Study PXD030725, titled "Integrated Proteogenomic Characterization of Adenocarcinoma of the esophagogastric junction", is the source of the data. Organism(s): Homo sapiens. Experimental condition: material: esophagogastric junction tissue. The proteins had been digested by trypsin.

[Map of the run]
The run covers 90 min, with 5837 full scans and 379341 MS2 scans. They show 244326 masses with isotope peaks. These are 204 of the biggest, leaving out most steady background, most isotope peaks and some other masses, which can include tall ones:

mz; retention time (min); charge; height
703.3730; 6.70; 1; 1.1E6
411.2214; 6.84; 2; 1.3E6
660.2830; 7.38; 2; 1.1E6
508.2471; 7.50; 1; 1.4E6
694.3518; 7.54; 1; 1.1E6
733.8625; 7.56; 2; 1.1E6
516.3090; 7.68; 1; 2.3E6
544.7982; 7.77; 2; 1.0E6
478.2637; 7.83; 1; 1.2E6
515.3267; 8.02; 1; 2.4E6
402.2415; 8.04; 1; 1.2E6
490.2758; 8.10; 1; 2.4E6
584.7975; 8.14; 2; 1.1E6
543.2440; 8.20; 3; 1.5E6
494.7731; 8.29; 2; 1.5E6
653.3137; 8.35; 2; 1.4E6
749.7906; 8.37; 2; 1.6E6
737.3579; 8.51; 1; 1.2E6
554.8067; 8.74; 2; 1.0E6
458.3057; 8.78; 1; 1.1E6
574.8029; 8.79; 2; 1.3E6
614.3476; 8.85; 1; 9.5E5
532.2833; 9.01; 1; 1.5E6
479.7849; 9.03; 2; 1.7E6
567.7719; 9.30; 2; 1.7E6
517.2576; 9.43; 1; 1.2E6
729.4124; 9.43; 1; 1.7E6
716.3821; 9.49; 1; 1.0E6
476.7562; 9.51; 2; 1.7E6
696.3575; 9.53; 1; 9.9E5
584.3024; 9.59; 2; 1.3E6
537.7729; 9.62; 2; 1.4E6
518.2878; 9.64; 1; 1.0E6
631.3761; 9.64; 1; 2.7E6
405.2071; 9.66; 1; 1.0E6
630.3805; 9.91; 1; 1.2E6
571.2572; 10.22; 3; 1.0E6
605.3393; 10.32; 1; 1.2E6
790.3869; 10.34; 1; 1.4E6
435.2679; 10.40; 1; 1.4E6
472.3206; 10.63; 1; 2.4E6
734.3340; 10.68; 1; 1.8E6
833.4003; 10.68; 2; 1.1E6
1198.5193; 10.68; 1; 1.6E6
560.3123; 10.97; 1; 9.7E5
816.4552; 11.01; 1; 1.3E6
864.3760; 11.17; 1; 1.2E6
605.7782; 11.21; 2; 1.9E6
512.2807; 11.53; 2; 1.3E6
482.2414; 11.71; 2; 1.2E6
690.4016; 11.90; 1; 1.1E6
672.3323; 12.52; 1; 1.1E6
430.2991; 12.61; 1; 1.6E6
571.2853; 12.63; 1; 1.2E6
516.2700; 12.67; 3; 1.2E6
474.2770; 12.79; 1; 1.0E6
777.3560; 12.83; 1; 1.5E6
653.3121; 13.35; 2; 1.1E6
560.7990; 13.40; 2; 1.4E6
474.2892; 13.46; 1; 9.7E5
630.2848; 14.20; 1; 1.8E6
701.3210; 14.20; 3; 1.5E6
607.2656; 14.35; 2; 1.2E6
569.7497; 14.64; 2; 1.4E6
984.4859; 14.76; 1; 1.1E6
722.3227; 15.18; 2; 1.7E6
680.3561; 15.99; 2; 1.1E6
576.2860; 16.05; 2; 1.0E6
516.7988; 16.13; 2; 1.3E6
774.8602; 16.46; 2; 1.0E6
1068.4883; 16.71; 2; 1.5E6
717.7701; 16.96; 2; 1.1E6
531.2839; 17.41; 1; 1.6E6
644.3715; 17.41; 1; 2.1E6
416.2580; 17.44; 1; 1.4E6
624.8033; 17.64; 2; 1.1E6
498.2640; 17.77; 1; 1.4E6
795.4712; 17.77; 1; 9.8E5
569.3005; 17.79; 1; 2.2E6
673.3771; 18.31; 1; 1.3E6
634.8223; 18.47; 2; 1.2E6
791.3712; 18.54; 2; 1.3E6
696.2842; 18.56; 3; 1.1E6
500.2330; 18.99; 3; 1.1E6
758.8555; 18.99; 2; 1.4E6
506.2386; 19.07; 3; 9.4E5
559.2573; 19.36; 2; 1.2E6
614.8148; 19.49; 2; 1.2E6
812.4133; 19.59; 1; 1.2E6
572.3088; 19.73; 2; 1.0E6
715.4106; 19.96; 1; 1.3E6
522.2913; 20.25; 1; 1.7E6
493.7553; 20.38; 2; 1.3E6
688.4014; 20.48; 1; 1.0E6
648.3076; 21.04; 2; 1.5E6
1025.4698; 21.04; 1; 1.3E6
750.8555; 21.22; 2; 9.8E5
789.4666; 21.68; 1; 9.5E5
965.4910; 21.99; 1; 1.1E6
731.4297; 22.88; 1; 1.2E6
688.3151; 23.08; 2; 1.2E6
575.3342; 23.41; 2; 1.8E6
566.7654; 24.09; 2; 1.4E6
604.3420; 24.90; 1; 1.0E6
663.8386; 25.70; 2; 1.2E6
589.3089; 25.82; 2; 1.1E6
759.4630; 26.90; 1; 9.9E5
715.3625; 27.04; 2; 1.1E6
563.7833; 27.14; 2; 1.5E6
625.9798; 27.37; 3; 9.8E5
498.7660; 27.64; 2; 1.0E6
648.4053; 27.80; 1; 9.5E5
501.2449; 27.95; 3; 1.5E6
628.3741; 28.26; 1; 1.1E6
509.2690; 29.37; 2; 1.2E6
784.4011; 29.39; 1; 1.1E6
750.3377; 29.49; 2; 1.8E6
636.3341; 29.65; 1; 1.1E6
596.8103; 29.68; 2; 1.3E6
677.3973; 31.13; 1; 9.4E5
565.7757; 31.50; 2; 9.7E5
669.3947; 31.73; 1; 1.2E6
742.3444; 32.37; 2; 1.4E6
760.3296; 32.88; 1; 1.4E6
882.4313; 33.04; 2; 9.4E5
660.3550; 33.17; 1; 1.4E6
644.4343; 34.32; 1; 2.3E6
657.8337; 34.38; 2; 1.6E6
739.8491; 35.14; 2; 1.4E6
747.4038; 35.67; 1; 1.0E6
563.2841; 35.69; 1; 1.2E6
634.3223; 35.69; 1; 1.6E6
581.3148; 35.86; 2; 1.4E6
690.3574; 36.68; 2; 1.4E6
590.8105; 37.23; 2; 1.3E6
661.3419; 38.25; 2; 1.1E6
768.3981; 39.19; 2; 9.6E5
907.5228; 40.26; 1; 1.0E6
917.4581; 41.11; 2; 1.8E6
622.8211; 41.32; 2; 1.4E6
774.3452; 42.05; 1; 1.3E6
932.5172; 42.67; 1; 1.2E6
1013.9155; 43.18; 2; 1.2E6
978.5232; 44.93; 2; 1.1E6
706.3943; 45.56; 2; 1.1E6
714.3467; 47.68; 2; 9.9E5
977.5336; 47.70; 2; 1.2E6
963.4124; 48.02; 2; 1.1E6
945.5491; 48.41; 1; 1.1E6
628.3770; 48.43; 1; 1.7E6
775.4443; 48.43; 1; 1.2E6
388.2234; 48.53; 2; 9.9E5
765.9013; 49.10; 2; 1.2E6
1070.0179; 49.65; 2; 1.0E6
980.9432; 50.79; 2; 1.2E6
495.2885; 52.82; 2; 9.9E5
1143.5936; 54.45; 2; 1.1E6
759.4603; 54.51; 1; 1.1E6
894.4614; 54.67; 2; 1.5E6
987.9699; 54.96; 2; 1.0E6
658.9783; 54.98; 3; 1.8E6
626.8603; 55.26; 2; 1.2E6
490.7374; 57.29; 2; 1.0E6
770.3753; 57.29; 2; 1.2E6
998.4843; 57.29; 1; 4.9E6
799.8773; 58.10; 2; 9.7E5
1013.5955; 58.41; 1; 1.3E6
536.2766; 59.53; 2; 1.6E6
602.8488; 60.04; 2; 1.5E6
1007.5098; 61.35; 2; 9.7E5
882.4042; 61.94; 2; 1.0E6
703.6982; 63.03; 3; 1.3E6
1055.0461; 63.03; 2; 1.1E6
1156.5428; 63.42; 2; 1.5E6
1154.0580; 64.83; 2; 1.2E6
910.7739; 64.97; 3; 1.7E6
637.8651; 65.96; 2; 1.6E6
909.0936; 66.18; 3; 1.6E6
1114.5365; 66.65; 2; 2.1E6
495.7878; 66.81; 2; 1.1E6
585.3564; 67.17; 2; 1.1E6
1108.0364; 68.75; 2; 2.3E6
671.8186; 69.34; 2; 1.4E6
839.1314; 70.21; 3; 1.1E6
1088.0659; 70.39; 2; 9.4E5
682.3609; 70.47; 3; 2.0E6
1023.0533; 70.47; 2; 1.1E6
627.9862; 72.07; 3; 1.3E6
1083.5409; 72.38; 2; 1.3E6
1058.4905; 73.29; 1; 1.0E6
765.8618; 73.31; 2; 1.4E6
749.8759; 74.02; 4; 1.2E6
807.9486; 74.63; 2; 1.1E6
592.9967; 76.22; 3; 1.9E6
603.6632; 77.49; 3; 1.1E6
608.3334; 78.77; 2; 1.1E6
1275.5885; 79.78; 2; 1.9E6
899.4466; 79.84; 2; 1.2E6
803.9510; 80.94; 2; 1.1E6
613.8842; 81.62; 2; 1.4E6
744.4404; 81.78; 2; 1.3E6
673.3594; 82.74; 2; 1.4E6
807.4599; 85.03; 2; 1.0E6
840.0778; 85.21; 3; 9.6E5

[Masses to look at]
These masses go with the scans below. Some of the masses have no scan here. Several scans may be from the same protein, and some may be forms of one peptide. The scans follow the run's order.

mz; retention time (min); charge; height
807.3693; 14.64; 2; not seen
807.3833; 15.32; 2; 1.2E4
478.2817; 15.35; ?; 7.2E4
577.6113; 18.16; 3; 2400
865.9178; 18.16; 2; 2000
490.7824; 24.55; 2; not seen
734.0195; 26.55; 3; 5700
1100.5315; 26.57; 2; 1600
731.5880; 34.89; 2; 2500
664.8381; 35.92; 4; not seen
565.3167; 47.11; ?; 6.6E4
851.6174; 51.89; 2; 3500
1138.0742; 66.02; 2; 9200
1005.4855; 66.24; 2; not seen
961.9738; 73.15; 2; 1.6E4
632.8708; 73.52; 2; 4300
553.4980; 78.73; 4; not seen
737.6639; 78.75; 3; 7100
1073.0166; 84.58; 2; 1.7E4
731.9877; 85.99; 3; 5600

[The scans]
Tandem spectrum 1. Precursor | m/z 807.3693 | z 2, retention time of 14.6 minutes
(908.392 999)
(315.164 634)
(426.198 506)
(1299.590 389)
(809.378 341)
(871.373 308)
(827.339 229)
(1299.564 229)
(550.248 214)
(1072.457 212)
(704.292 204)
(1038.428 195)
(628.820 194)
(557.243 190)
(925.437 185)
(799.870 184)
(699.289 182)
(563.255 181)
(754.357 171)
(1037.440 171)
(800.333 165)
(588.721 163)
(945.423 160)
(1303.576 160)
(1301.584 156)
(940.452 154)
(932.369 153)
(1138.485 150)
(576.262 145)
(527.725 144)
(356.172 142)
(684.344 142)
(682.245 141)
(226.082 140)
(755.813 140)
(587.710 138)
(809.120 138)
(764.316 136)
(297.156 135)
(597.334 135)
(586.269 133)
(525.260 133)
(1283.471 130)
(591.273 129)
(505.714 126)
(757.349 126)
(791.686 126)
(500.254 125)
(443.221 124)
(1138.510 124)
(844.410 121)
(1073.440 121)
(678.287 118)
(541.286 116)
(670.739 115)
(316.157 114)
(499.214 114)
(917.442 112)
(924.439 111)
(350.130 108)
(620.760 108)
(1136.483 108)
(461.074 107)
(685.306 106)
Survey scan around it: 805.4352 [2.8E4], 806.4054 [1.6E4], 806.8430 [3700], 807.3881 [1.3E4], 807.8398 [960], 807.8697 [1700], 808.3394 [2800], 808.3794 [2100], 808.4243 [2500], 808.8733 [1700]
Likeliest peptide: TPQEN(+0.98)GATAGSGVQPAQ (85%)
Source protein: 1-acyl-sn-glycerol-3-phosphate acyltransferase beta (AGPAT2, O15120)
Peaks accounted for: y3-H2O 297.156 | y3 315.164 | y4-NH3 426.198 | y4 443.221 | y5-NH3 525.260 | b7 699.289 | b8 800.333 | b9 871.373 | b14 1299.564

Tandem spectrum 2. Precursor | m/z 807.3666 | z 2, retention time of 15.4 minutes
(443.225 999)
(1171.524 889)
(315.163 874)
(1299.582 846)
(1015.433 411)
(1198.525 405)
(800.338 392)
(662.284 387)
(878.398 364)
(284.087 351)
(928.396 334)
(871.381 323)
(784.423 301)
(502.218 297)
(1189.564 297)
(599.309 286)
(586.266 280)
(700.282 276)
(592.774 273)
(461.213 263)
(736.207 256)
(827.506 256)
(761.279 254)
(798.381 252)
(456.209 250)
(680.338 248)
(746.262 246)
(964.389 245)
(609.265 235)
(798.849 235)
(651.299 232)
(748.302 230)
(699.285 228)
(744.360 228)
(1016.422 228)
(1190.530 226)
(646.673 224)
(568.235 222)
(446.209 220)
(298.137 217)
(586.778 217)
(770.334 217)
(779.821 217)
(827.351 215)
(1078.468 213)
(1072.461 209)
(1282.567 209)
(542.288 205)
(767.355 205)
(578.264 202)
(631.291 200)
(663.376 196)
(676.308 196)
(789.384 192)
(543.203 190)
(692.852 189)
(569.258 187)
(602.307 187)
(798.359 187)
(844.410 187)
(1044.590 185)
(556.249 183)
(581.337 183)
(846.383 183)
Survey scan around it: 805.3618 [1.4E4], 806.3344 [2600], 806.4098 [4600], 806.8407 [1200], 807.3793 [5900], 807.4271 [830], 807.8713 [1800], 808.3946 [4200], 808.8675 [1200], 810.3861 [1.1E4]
Same precursor as scan 1. Shared peaks include that scan's b7, b8, b9, b14, y3 and y4.
Likeliest peptide: TPQEN(+0.98)GATAGSGVQPAQ (90%)
Source protein: 1-acyl-sn-glycerol-3-phosphate acyltransferase beta (AGPAT2, O15120)
Peaks accounted for: y3-NH3 298.137 | y3 315.163 | y4 443.225 | b4 456.209 | y5 542.288 | y6 599.309 | b7 699.285 | p-H2O^2 798.359 | p-NH3^2 798.849 | b8 800.338 | b9 871.381 | b10 928.396 | b11 1015.433 | b12 1072.461 | b13 1171.524 | b14-NH3 1282.567 | b14 1299.582

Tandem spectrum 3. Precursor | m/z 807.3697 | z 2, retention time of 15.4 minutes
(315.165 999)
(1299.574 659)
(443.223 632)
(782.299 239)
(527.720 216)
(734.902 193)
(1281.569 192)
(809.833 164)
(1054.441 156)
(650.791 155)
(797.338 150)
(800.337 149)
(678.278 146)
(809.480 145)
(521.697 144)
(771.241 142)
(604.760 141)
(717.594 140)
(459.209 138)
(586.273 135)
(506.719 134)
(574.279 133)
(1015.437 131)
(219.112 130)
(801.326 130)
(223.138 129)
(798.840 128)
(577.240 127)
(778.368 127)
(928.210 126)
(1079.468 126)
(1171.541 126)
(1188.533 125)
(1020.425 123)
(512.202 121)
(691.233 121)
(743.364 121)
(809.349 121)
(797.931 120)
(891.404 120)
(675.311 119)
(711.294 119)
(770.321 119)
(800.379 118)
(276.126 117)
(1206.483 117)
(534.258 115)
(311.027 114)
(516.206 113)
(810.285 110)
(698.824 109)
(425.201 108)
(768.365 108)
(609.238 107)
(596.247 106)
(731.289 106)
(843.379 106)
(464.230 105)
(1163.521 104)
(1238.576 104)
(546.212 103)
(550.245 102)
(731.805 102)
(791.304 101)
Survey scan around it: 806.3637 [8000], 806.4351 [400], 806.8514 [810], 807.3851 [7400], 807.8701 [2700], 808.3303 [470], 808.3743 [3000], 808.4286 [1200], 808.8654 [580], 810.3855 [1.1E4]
The same precursor as scan 1. The peaks in common include that scan's b8, b14, y3 and y4.
Likeliest peptide: TPQEN(+0.98)GATAGSGVQPAQ (75%)
Source protein: 1-acyl-sn-glycerol-3-phosphate acyltransferase beta (AGPAT2, O15120), if the peptide is right
Peaks accounted for: y3 315.165 | y4 443.223 | y8 743.364 | b8 800.337 | b11 1015.437 | b12-H2O 1054.441 | b14-H2O 1281.569 | b14 1299.574

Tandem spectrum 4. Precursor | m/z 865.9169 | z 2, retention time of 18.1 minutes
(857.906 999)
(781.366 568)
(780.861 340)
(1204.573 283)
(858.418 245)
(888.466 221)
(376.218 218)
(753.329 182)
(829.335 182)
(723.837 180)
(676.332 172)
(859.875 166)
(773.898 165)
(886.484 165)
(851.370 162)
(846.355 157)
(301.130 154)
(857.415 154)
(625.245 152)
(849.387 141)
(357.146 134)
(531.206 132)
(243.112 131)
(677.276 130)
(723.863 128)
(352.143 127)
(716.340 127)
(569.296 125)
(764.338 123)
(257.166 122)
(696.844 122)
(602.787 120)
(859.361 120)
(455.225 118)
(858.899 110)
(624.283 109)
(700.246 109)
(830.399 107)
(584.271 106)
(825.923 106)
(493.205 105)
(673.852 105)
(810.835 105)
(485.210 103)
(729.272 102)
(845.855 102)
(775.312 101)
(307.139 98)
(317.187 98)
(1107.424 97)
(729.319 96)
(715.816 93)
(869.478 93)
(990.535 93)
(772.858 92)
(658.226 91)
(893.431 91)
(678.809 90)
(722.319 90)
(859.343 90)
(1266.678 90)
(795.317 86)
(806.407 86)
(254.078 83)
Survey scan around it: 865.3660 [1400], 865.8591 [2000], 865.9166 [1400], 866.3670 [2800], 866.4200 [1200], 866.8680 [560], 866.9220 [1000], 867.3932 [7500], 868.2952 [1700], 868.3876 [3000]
Likeliest peptide: AVNQNGC(+57.02)TPLHYAASK (99%)
Source protein: 26S proteasome non-ATPase regulatory subunit 10 (PSMD10, O75832)
Peaks accounted for: a3 257.166 | y4 376.218 | b6 584.271 | y11^2 602.787 | y6 676.332 | y13^2 723.837 | y14^2 780.861 | y14^2 13C 781.366 | y15^2 830.399 | p-NH3^2 857.415 | y8 886.484 | y11 1204.573

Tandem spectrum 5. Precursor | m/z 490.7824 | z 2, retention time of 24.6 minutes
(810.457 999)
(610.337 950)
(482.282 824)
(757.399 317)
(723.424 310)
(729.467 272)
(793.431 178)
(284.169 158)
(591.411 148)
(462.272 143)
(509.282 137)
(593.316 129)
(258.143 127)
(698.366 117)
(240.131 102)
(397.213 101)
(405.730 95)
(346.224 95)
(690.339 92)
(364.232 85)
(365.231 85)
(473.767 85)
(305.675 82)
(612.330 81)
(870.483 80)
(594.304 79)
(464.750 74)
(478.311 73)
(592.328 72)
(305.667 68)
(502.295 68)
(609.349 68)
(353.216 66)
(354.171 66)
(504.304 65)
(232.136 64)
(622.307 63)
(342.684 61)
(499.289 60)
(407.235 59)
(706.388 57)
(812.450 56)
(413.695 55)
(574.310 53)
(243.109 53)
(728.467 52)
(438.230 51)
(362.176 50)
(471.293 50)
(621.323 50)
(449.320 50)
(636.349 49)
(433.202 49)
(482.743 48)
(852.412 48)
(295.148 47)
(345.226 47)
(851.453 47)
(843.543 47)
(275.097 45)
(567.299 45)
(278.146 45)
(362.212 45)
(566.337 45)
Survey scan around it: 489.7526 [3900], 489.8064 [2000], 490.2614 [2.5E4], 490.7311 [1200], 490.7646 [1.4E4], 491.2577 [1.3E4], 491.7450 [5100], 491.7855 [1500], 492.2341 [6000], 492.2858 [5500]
Likeliest peptide: GLSLQHIGR (99%)
Source protein: ERI1 exoribonuclease 3 (ERI3, O43414)
Peaks accounted for: b3-H2O 240.131 | b3 258.143 | y5^2 305.675 | y3 345.226 | b4-H2O 353.216 | y6^2 362.212 | y7-NH3^2 397.213 | y7^2 405.730 | y8^2 462.272 | a5 471.293 | y4 482.282 | b5 499.289 | y5-NH3 593.316 | y5 610.337 | b6 636.349 | y6-NH3 706.388 | y6 723.424 | y7-NH3 793.431 | y7 810.457

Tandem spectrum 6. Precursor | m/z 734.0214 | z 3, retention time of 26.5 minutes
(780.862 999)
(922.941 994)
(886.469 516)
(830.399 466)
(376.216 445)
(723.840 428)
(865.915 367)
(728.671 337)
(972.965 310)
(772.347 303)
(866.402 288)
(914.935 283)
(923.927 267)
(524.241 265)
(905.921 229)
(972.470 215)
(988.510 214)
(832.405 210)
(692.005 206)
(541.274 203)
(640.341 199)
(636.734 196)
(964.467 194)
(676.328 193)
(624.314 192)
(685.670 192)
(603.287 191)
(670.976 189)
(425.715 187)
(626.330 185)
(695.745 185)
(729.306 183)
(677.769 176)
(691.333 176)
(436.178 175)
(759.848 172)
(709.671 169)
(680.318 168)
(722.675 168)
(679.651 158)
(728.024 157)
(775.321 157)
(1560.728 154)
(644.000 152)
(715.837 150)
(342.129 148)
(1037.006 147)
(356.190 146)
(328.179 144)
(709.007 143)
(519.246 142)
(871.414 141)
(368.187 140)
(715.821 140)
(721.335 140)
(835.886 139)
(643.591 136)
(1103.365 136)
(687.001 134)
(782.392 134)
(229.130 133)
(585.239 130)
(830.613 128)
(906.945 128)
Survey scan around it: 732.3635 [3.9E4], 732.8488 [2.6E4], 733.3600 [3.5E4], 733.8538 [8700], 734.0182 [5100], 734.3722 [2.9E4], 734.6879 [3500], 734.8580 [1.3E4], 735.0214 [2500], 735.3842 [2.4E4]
Against scan 4, the neutral mass is about 469.22 Da heavier. The peaks in common include scan 4's y4, y6, y8, y13^2, y14^2 and y15^2.
Likeliest peptide: GAQVNAVNQNGC(+57.02)TPLHYAASK (90%)
Source protein: 26S proteasome non-ATPase regulatory subunit 10 (PSMD10, O75832)
Peaks accounted for: a3 229.130 | b4 356.190 | y4 376.216 | b6-NH3 524.241 | b6 541.274 | b7 640.341 | y6 676.328 | y19^3 691.333 | y13^2 723.840 | p-H2O^3 728.024 | y14-NH3^2 772.347 | y14^2 780.862 | y15^2 830.399 | y16^2 865.915 | y8 886.469 | y17^2 922.941 | y18^2 972.470 | y18^2 13C 972.965 | y14 1560.728

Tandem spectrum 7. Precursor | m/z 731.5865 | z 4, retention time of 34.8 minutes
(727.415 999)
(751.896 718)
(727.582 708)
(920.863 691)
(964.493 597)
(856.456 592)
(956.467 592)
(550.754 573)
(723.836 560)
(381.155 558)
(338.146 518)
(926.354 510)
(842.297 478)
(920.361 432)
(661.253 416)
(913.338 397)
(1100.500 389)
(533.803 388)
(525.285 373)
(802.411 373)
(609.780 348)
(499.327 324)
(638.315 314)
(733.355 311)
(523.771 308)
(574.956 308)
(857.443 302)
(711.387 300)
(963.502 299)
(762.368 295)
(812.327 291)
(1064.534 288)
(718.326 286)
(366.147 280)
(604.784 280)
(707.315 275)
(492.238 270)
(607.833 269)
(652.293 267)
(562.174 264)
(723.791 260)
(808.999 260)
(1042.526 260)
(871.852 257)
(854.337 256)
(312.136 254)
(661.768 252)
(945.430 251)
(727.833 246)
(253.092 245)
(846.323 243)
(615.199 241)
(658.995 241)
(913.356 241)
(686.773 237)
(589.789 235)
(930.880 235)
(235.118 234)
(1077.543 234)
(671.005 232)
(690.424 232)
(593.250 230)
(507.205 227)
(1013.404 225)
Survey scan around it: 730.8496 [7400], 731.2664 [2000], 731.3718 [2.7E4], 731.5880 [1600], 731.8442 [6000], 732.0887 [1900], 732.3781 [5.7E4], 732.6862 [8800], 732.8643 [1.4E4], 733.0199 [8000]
Likeliest peptide: unassigned

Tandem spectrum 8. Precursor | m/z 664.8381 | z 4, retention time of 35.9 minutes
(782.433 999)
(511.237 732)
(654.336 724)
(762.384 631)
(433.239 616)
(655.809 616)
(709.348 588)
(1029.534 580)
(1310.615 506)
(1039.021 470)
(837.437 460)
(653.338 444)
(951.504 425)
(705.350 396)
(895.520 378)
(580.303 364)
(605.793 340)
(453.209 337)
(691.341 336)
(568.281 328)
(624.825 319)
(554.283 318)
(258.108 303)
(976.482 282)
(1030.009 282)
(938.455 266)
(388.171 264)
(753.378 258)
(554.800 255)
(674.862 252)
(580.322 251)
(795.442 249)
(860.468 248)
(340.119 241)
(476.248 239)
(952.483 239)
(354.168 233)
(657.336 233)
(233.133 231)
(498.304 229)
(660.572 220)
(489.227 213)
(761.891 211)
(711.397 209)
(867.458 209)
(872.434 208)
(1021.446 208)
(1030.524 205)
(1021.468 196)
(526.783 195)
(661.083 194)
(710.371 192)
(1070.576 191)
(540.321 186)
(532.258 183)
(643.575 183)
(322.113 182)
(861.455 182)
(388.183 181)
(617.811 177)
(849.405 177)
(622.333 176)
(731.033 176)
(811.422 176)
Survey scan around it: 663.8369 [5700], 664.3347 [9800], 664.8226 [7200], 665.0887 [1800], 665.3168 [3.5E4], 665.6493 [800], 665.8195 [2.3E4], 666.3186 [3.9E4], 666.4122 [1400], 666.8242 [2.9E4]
Likeliest peptide: SHDLKPN(+0.98)GGNILVTEENKEEYIR (75%); else SHDLKPNGGN(+0.98)ILVTEENKEEYIR (25%)
Positional isomers that this scan does not fully resolve.
Source protein: E3 ubiquitin-protein ligase Itchy homolog (ITCH, Q96J02)
Peaks accounted for under the best match: b3-H2O 322.113 | b3 340.119 | b7-H2O^2 388.183 | b4 453.209 | y7^2 476.248 | b10^2 511.237 | y8-NH3^2 532.258 | y4 580.303 | y10^2 655.809 | p-NH3^4 660.572 | y5-H2O 691.341 | y11^2 705.350 | y5 709.348 | y12-NH3^2 753.378 | y12^2 761.891 | y21^3 811.422 | y6 837.437 | y7 951.504 | b10 1021.468 | b19-H2O^2 1030.009 | b19^2 1039.021 | y10 1310.615

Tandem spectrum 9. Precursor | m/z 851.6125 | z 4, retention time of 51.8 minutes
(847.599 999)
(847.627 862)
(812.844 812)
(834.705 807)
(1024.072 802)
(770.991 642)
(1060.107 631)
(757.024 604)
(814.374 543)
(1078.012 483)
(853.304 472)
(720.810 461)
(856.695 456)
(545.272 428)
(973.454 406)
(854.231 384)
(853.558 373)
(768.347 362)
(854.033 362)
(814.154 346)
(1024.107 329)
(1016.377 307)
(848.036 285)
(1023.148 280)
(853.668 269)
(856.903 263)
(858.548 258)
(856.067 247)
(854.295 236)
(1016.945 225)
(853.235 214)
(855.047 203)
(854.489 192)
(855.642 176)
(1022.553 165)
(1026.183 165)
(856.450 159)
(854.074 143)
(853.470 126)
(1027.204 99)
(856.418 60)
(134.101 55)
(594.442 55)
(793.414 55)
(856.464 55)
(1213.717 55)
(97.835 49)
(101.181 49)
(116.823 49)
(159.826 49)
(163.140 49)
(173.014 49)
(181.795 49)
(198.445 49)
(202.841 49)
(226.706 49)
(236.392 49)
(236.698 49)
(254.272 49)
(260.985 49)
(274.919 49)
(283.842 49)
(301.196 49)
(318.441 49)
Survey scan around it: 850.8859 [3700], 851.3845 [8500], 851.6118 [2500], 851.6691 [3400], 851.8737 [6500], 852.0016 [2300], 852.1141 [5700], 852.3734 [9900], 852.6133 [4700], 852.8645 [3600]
Likeliest peptide: none found

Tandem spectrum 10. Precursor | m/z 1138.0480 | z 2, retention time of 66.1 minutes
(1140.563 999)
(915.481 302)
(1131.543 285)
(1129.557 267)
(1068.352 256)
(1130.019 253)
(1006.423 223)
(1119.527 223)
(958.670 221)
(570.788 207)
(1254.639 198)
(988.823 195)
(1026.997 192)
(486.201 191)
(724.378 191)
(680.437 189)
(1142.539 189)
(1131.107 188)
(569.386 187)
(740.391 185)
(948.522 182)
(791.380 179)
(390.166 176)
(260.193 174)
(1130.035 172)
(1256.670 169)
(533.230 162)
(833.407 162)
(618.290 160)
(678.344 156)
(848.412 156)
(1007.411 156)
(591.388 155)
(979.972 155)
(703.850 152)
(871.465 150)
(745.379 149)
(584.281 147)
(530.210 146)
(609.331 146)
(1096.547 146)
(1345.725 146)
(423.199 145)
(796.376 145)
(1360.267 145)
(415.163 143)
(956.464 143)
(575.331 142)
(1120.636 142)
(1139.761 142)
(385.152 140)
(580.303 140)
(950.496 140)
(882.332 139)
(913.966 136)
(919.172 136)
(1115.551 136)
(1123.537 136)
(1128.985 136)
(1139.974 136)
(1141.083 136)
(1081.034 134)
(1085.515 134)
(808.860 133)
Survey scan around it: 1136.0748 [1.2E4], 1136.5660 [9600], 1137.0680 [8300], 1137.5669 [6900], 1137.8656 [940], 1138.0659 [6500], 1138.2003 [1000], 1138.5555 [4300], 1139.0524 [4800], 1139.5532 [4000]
Likeliest peptide: DNYC(+57.02)LQINPASYINPDHLK (60%)
Source protein: E3 ubiquitin-protein ligase Itchy homolog (ITCH, Q96J02), if the peptide is right
Peaks accounted for: y2 260.193 | y10-NH3^2 570.788 | y5 609.331 | y10-NH3 1140.563 | y11 1254.639

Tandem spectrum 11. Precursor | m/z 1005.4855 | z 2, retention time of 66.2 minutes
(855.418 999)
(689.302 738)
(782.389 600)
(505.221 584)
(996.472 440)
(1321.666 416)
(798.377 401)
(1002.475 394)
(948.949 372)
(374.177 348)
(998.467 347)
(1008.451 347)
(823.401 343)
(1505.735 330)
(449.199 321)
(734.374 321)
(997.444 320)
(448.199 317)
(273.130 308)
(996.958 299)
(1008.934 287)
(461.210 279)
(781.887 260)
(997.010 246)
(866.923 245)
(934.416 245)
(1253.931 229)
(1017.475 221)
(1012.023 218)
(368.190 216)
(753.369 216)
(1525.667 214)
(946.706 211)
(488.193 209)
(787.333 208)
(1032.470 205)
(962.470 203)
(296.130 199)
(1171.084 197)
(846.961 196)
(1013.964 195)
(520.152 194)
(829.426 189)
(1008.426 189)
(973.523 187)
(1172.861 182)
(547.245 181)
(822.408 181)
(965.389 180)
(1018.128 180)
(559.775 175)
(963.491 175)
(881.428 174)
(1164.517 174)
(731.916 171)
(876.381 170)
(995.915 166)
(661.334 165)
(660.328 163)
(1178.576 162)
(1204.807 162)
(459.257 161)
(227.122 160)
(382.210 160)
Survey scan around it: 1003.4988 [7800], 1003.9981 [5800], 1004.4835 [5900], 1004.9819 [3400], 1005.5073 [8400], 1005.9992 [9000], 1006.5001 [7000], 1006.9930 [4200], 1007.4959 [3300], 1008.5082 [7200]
Likeliest peptide: NWFGPSPYVEVTVDGQSK (90%)
Source protein: E3 ubiquitin-protein ligase Itchy homolog (ITCH, Q96J02)
Peaks accounted for: a2 273.130 | b3 448.199 | b4-NH3 488.193 | b4 505.221 | y12^2 661.334 | b6 689.302 | y7 734.374 | y14^2 753.369 | y15^2 781.887 | y16^2 855.418 | y9 962.470 | p-H2O^2 996.472 | p-NH3^2 996.958 | y12 1321.666 | y14 1505.735

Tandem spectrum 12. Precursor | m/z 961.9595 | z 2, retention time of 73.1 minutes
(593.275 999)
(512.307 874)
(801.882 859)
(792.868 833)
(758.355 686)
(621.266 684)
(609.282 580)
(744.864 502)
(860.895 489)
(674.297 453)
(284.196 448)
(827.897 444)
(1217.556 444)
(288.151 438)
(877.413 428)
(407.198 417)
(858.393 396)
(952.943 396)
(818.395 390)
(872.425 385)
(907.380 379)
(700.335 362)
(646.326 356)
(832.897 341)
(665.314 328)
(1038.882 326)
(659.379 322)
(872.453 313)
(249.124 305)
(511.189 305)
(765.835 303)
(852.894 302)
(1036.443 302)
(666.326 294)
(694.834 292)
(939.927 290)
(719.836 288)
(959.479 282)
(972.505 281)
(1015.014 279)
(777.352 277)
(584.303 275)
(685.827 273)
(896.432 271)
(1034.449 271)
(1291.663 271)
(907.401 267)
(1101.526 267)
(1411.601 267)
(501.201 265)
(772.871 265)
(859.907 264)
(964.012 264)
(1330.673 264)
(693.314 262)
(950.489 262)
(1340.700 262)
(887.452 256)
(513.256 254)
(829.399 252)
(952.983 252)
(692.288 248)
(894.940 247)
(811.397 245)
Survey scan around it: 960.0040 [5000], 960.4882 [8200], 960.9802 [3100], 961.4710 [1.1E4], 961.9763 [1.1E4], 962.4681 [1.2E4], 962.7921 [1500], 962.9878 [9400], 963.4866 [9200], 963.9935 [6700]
Likeliest peptide: LGILDFTEQDVASHQSY (85%)
Source protein: Hematopoietic progenitor cell antigen CD34 (CD34, P28906)
Peaks accounted for: b3 284.196 | b5 512.307 | y5 621.266 | b6 659.379 | y6-H2O 674.297 | y6 692.288 | b15^2 827.897 | p-H2O^2 952.943 | y9 1034.449 | y12 1411.601

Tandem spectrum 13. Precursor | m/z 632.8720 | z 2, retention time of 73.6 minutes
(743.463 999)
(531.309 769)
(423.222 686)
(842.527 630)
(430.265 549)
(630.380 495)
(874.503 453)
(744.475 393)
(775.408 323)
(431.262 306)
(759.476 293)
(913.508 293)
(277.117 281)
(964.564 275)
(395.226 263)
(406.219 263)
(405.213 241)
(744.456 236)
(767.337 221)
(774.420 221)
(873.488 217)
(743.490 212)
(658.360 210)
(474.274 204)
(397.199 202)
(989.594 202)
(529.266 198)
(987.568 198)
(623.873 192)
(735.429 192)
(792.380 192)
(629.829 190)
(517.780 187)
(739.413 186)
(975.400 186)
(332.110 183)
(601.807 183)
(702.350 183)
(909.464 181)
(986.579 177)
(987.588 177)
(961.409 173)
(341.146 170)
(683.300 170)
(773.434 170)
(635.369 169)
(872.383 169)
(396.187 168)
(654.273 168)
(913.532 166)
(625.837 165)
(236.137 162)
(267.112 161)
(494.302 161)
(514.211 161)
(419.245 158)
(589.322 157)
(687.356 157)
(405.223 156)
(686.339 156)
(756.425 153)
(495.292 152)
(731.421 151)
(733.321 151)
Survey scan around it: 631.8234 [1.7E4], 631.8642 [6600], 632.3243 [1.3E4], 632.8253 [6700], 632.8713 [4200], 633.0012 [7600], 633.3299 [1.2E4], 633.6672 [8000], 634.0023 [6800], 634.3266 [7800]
Likeliest peptide: (-17.03)-QPLTVIVTPVSK (90%)
Source protein: E3 ubiquitin-protein ligase Itchy homolog (ITCH, Q96J02)
Peaks accounted for: a4 395.226 | b4-H2O 405.213 | b4 423.222 | y4 430.265 | y5 531.309 | p-H2O^2 623.873 | y6 630.380 | b6 635.369 | y7 743.463 | y8 842.527

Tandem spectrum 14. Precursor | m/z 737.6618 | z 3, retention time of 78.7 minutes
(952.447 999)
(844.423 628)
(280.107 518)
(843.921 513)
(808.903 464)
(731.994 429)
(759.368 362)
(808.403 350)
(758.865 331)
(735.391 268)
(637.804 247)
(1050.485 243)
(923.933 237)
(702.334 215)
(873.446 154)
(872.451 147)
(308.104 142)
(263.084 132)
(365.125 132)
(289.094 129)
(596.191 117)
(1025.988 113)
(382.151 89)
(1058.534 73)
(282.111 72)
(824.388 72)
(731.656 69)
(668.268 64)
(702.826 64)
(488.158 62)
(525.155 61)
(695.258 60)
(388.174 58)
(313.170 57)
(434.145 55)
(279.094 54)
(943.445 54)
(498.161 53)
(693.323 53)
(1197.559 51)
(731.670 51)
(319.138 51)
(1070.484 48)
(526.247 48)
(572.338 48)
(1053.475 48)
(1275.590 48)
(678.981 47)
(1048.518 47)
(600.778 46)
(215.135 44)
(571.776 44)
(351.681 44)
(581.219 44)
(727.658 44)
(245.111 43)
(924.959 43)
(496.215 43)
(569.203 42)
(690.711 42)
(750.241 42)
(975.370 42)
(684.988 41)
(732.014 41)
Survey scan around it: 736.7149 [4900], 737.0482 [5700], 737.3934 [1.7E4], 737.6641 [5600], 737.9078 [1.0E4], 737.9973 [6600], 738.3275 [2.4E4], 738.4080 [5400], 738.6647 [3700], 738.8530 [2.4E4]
Likeliest peptide: C(+57.02)FGC(+57.02)AVIEDTWHYFLHR (99%)
Source protein: Methylsterol monooxygenase 1 (MSMO1, Q15800)
Peaks accounted for: a2 280.107 | internal GC(+57.02)A 289.094 | b2 308.104 | b3 365.125 | b4 525.155 | y8-NH3^2 571.776 | y4 572.338 | b5 596.191 | y9^2 637.804 | y10-H2O^2 693.323 | b6 695.258 | y10^2 702.334 | p-H2O^3 731.670 | p-NH3^3 731.994 | y5 735.391 | y11^2 758.865 | y11^2 13C 759.368 | y12^2 808.403 | y12^2 13C 808.903 | y13^2 843.921 | y13^2 13C 844.423 | y6 872.451 | y14^2 923.933 | y15-H2O^2 943.445 | y15^2 952.447 | y16^2 1025.988 | y7 1058.534

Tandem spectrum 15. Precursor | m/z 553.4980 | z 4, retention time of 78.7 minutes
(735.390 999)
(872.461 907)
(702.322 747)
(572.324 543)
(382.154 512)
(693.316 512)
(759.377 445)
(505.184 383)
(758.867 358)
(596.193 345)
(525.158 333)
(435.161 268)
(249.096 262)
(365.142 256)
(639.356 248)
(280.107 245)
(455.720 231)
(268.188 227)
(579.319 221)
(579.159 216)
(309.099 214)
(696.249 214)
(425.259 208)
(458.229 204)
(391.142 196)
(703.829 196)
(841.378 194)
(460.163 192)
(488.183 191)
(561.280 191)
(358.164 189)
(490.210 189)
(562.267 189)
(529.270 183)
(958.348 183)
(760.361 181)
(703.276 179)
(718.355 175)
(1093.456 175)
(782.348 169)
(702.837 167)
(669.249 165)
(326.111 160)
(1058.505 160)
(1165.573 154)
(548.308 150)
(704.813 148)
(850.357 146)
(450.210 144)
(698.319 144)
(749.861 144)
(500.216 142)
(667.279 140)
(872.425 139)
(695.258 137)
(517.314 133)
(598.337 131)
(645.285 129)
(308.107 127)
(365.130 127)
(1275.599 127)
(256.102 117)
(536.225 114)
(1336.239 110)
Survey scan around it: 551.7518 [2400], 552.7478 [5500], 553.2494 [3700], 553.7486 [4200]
Same neutral mass as scan 14, at another charge and at about the same time. The peaks in common include that scan's b4, b5, b6, y4, y5, y6, y10^2 and y11^2.
Likeliest peptide: C(+57.02)FGC(+57.02)AVIEDTWHYFLHR (99%)
Source protein: Methylsterol monooxygenase 1 (MSMO1, Q15800)
Peaks accounted for: a2 280.107 | b2 308.107 | b3 365.130 | y3 425.259 | b4 525.158 | internal HYFL 561.280 | y4 572.324 | b5 596.193 | y10-H2O^2 693.316 | b6 695.258 | y10^2 702.322 | y5-NH3 718.355 | y5 735.390 | y11-H2O^2 749.861 | y11^2 758.867 | y6 872.461

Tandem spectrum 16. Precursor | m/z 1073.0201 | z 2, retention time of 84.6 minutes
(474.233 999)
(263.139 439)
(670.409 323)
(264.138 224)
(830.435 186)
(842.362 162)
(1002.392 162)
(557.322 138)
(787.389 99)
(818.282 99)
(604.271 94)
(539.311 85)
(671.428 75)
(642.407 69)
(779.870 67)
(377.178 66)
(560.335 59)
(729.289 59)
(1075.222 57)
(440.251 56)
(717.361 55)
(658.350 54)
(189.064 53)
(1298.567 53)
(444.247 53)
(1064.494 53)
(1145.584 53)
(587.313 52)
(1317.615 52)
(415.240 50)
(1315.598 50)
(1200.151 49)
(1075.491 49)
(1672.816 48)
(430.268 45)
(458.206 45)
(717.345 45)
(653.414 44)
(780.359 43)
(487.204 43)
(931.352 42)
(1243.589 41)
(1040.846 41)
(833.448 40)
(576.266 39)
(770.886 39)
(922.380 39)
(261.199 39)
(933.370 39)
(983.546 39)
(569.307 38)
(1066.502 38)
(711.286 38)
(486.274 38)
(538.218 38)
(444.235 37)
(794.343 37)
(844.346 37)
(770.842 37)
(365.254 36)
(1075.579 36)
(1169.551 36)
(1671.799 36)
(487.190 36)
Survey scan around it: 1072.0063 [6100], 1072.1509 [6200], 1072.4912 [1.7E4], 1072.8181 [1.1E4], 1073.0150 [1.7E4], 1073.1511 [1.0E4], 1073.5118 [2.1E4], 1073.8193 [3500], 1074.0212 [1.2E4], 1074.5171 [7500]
Likeliest peptide: GTSVVLIC(+57.02)PQDGMEAIPNPF (99%)
Source protein: U6 snRNA-associated Sm-like protein LSm7 (LSM7, Q9UK45)
Peaks accounted for: y2 263.139 | y3 377.178 | b5 444.247 | y4 474.233 | internal VLIC(+57.02) 486.274 | b6-H2O 539.311 | b6 557.322 | y5 587.313 | y6 658.350 | b7 670.409 | y7 787.389 | b8 830.435 | p-NH3^2 1064.494 | y12-NH3 1298.567 | y12 1315.598 | b16 1671.799 | b16 13C 1672.816

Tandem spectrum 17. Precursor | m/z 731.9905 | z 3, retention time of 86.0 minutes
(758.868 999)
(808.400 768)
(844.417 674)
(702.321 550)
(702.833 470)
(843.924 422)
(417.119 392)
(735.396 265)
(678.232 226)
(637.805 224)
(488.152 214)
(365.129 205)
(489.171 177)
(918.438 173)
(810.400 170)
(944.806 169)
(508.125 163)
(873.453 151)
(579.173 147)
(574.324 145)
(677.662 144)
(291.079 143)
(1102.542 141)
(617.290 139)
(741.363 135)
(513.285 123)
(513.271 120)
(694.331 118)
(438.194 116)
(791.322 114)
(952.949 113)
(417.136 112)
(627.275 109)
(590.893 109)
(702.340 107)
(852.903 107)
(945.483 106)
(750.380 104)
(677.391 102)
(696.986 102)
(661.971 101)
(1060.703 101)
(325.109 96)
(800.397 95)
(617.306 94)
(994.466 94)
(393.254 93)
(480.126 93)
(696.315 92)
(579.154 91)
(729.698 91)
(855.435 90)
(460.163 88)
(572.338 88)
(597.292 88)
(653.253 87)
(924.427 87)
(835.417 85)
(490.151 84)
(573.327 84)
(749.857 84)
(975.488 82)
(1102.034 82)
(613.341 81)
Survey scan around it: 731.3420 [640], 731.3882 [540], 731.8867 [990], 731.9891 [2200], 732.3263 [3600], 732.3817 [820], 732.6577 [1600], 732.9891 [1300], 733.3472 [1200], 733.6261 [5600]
Compared with scan 15, the neutral mass is about 17.01 Da lighter. Recurring here: that scan's y4, y5, y10^2 and y11^2. Shifted by that mass: that scan's b5 to 579.173, b6 to 678.232.
Likeliest peptide: C(+39.99)FGC(+57.02)AVIEDTWHYFLHR (75%)
Source protein: Methylsterol monooxygenase 1 (MSMO1, Q15800), if the peptide is right
Peaks accounted for: b2 291.079 | internal FGC(+57.02) 365.129 | b4 508.125 | y4 572.338 | b5 579.173 | y9^2 637.805 | b6 678.232 | y10^2 702.321 | y5 735.396 | y11-H2O^2 749.857 | y11^2 758.868 | b7 791.322 | y12^2 808.400 | y13-NH3^2 835.417 | y13^2 843.924 | y6-NH3 855.435

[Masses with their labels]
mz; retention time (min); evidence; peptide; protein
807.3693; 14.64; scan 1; TPQEN(+0.98)GATAGSGVQPAQ; AGPAT2
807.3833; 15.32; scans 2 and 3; TPQEN(+0.98)GATAGSGVQPAQ; AGPAT2
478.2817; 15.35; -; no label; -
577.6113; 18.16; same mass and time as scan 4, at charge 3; AVNQNGC(+57.02)TPLHYAASK; PSMD10
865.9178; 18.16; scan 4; AVNQNGC(+57.02)TPLHYAASK; PSMD10
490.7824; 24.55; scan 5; GLSLQHIGR; ERI3
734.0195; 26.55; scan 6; GAQVNAVNQNGC(+57.02)TPLHYAASK; PSMD10
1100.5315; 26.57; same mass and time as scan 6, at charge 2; GAQVNAVNQNGC(+57.02)TPLHYAASK; PSMD10
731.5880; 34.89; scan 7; no label; -
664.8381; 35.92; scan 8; SHDLKPN(+0.98)GGNILVTEENKEEYIR (site uncertain); ITCH
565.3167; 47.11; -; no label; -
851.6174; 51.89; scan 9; no label; -
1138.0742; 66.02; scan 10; DNYC(+57.02)LQINPASYINPDHLK (uncertain); ITCH, if the peptide is right
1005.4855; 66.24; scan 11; NWFGPSPYVEVTVDGQSK; ITCH
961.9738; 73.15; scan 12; LGILDFTEQDVASHQSY; CD34
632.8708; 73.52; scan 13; (-17.03)-QPLTVIVTPVSK; ITCH
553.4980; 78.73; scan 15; C(+57.02)FGC(+57.02)AVIEDTWHYFLHR; MSMO1
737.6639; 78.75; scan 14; C(+57.02)FGC(+57.02)AVIEDTWHYFLHR; MSMO1
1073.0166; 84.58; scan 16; GTSVVLIC(+57.02)PQDGMEAIPNPF; LSM7
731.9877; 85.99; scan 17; C(+39.99)FGC(+57.02)AVIEDTWHYFLHR (uncertain); MSMO1, if the peptide is right

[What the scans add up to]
- Scans 4 and 6: 2 peptides of 26S proteasome non-ATPase regulatory subunit 10 (PSMD10, O75832). These scans cover residues 96-116 of its 226 residues.
- Scans 8, 11 and 13: 3 peptides of E3 ubiquitin-protein ligase Itchy homolog (ITCH, Q96J02). These scans cover residues 35-52, 67-78 and 717-739 of its 903 residues. Scan 10 may belong here too.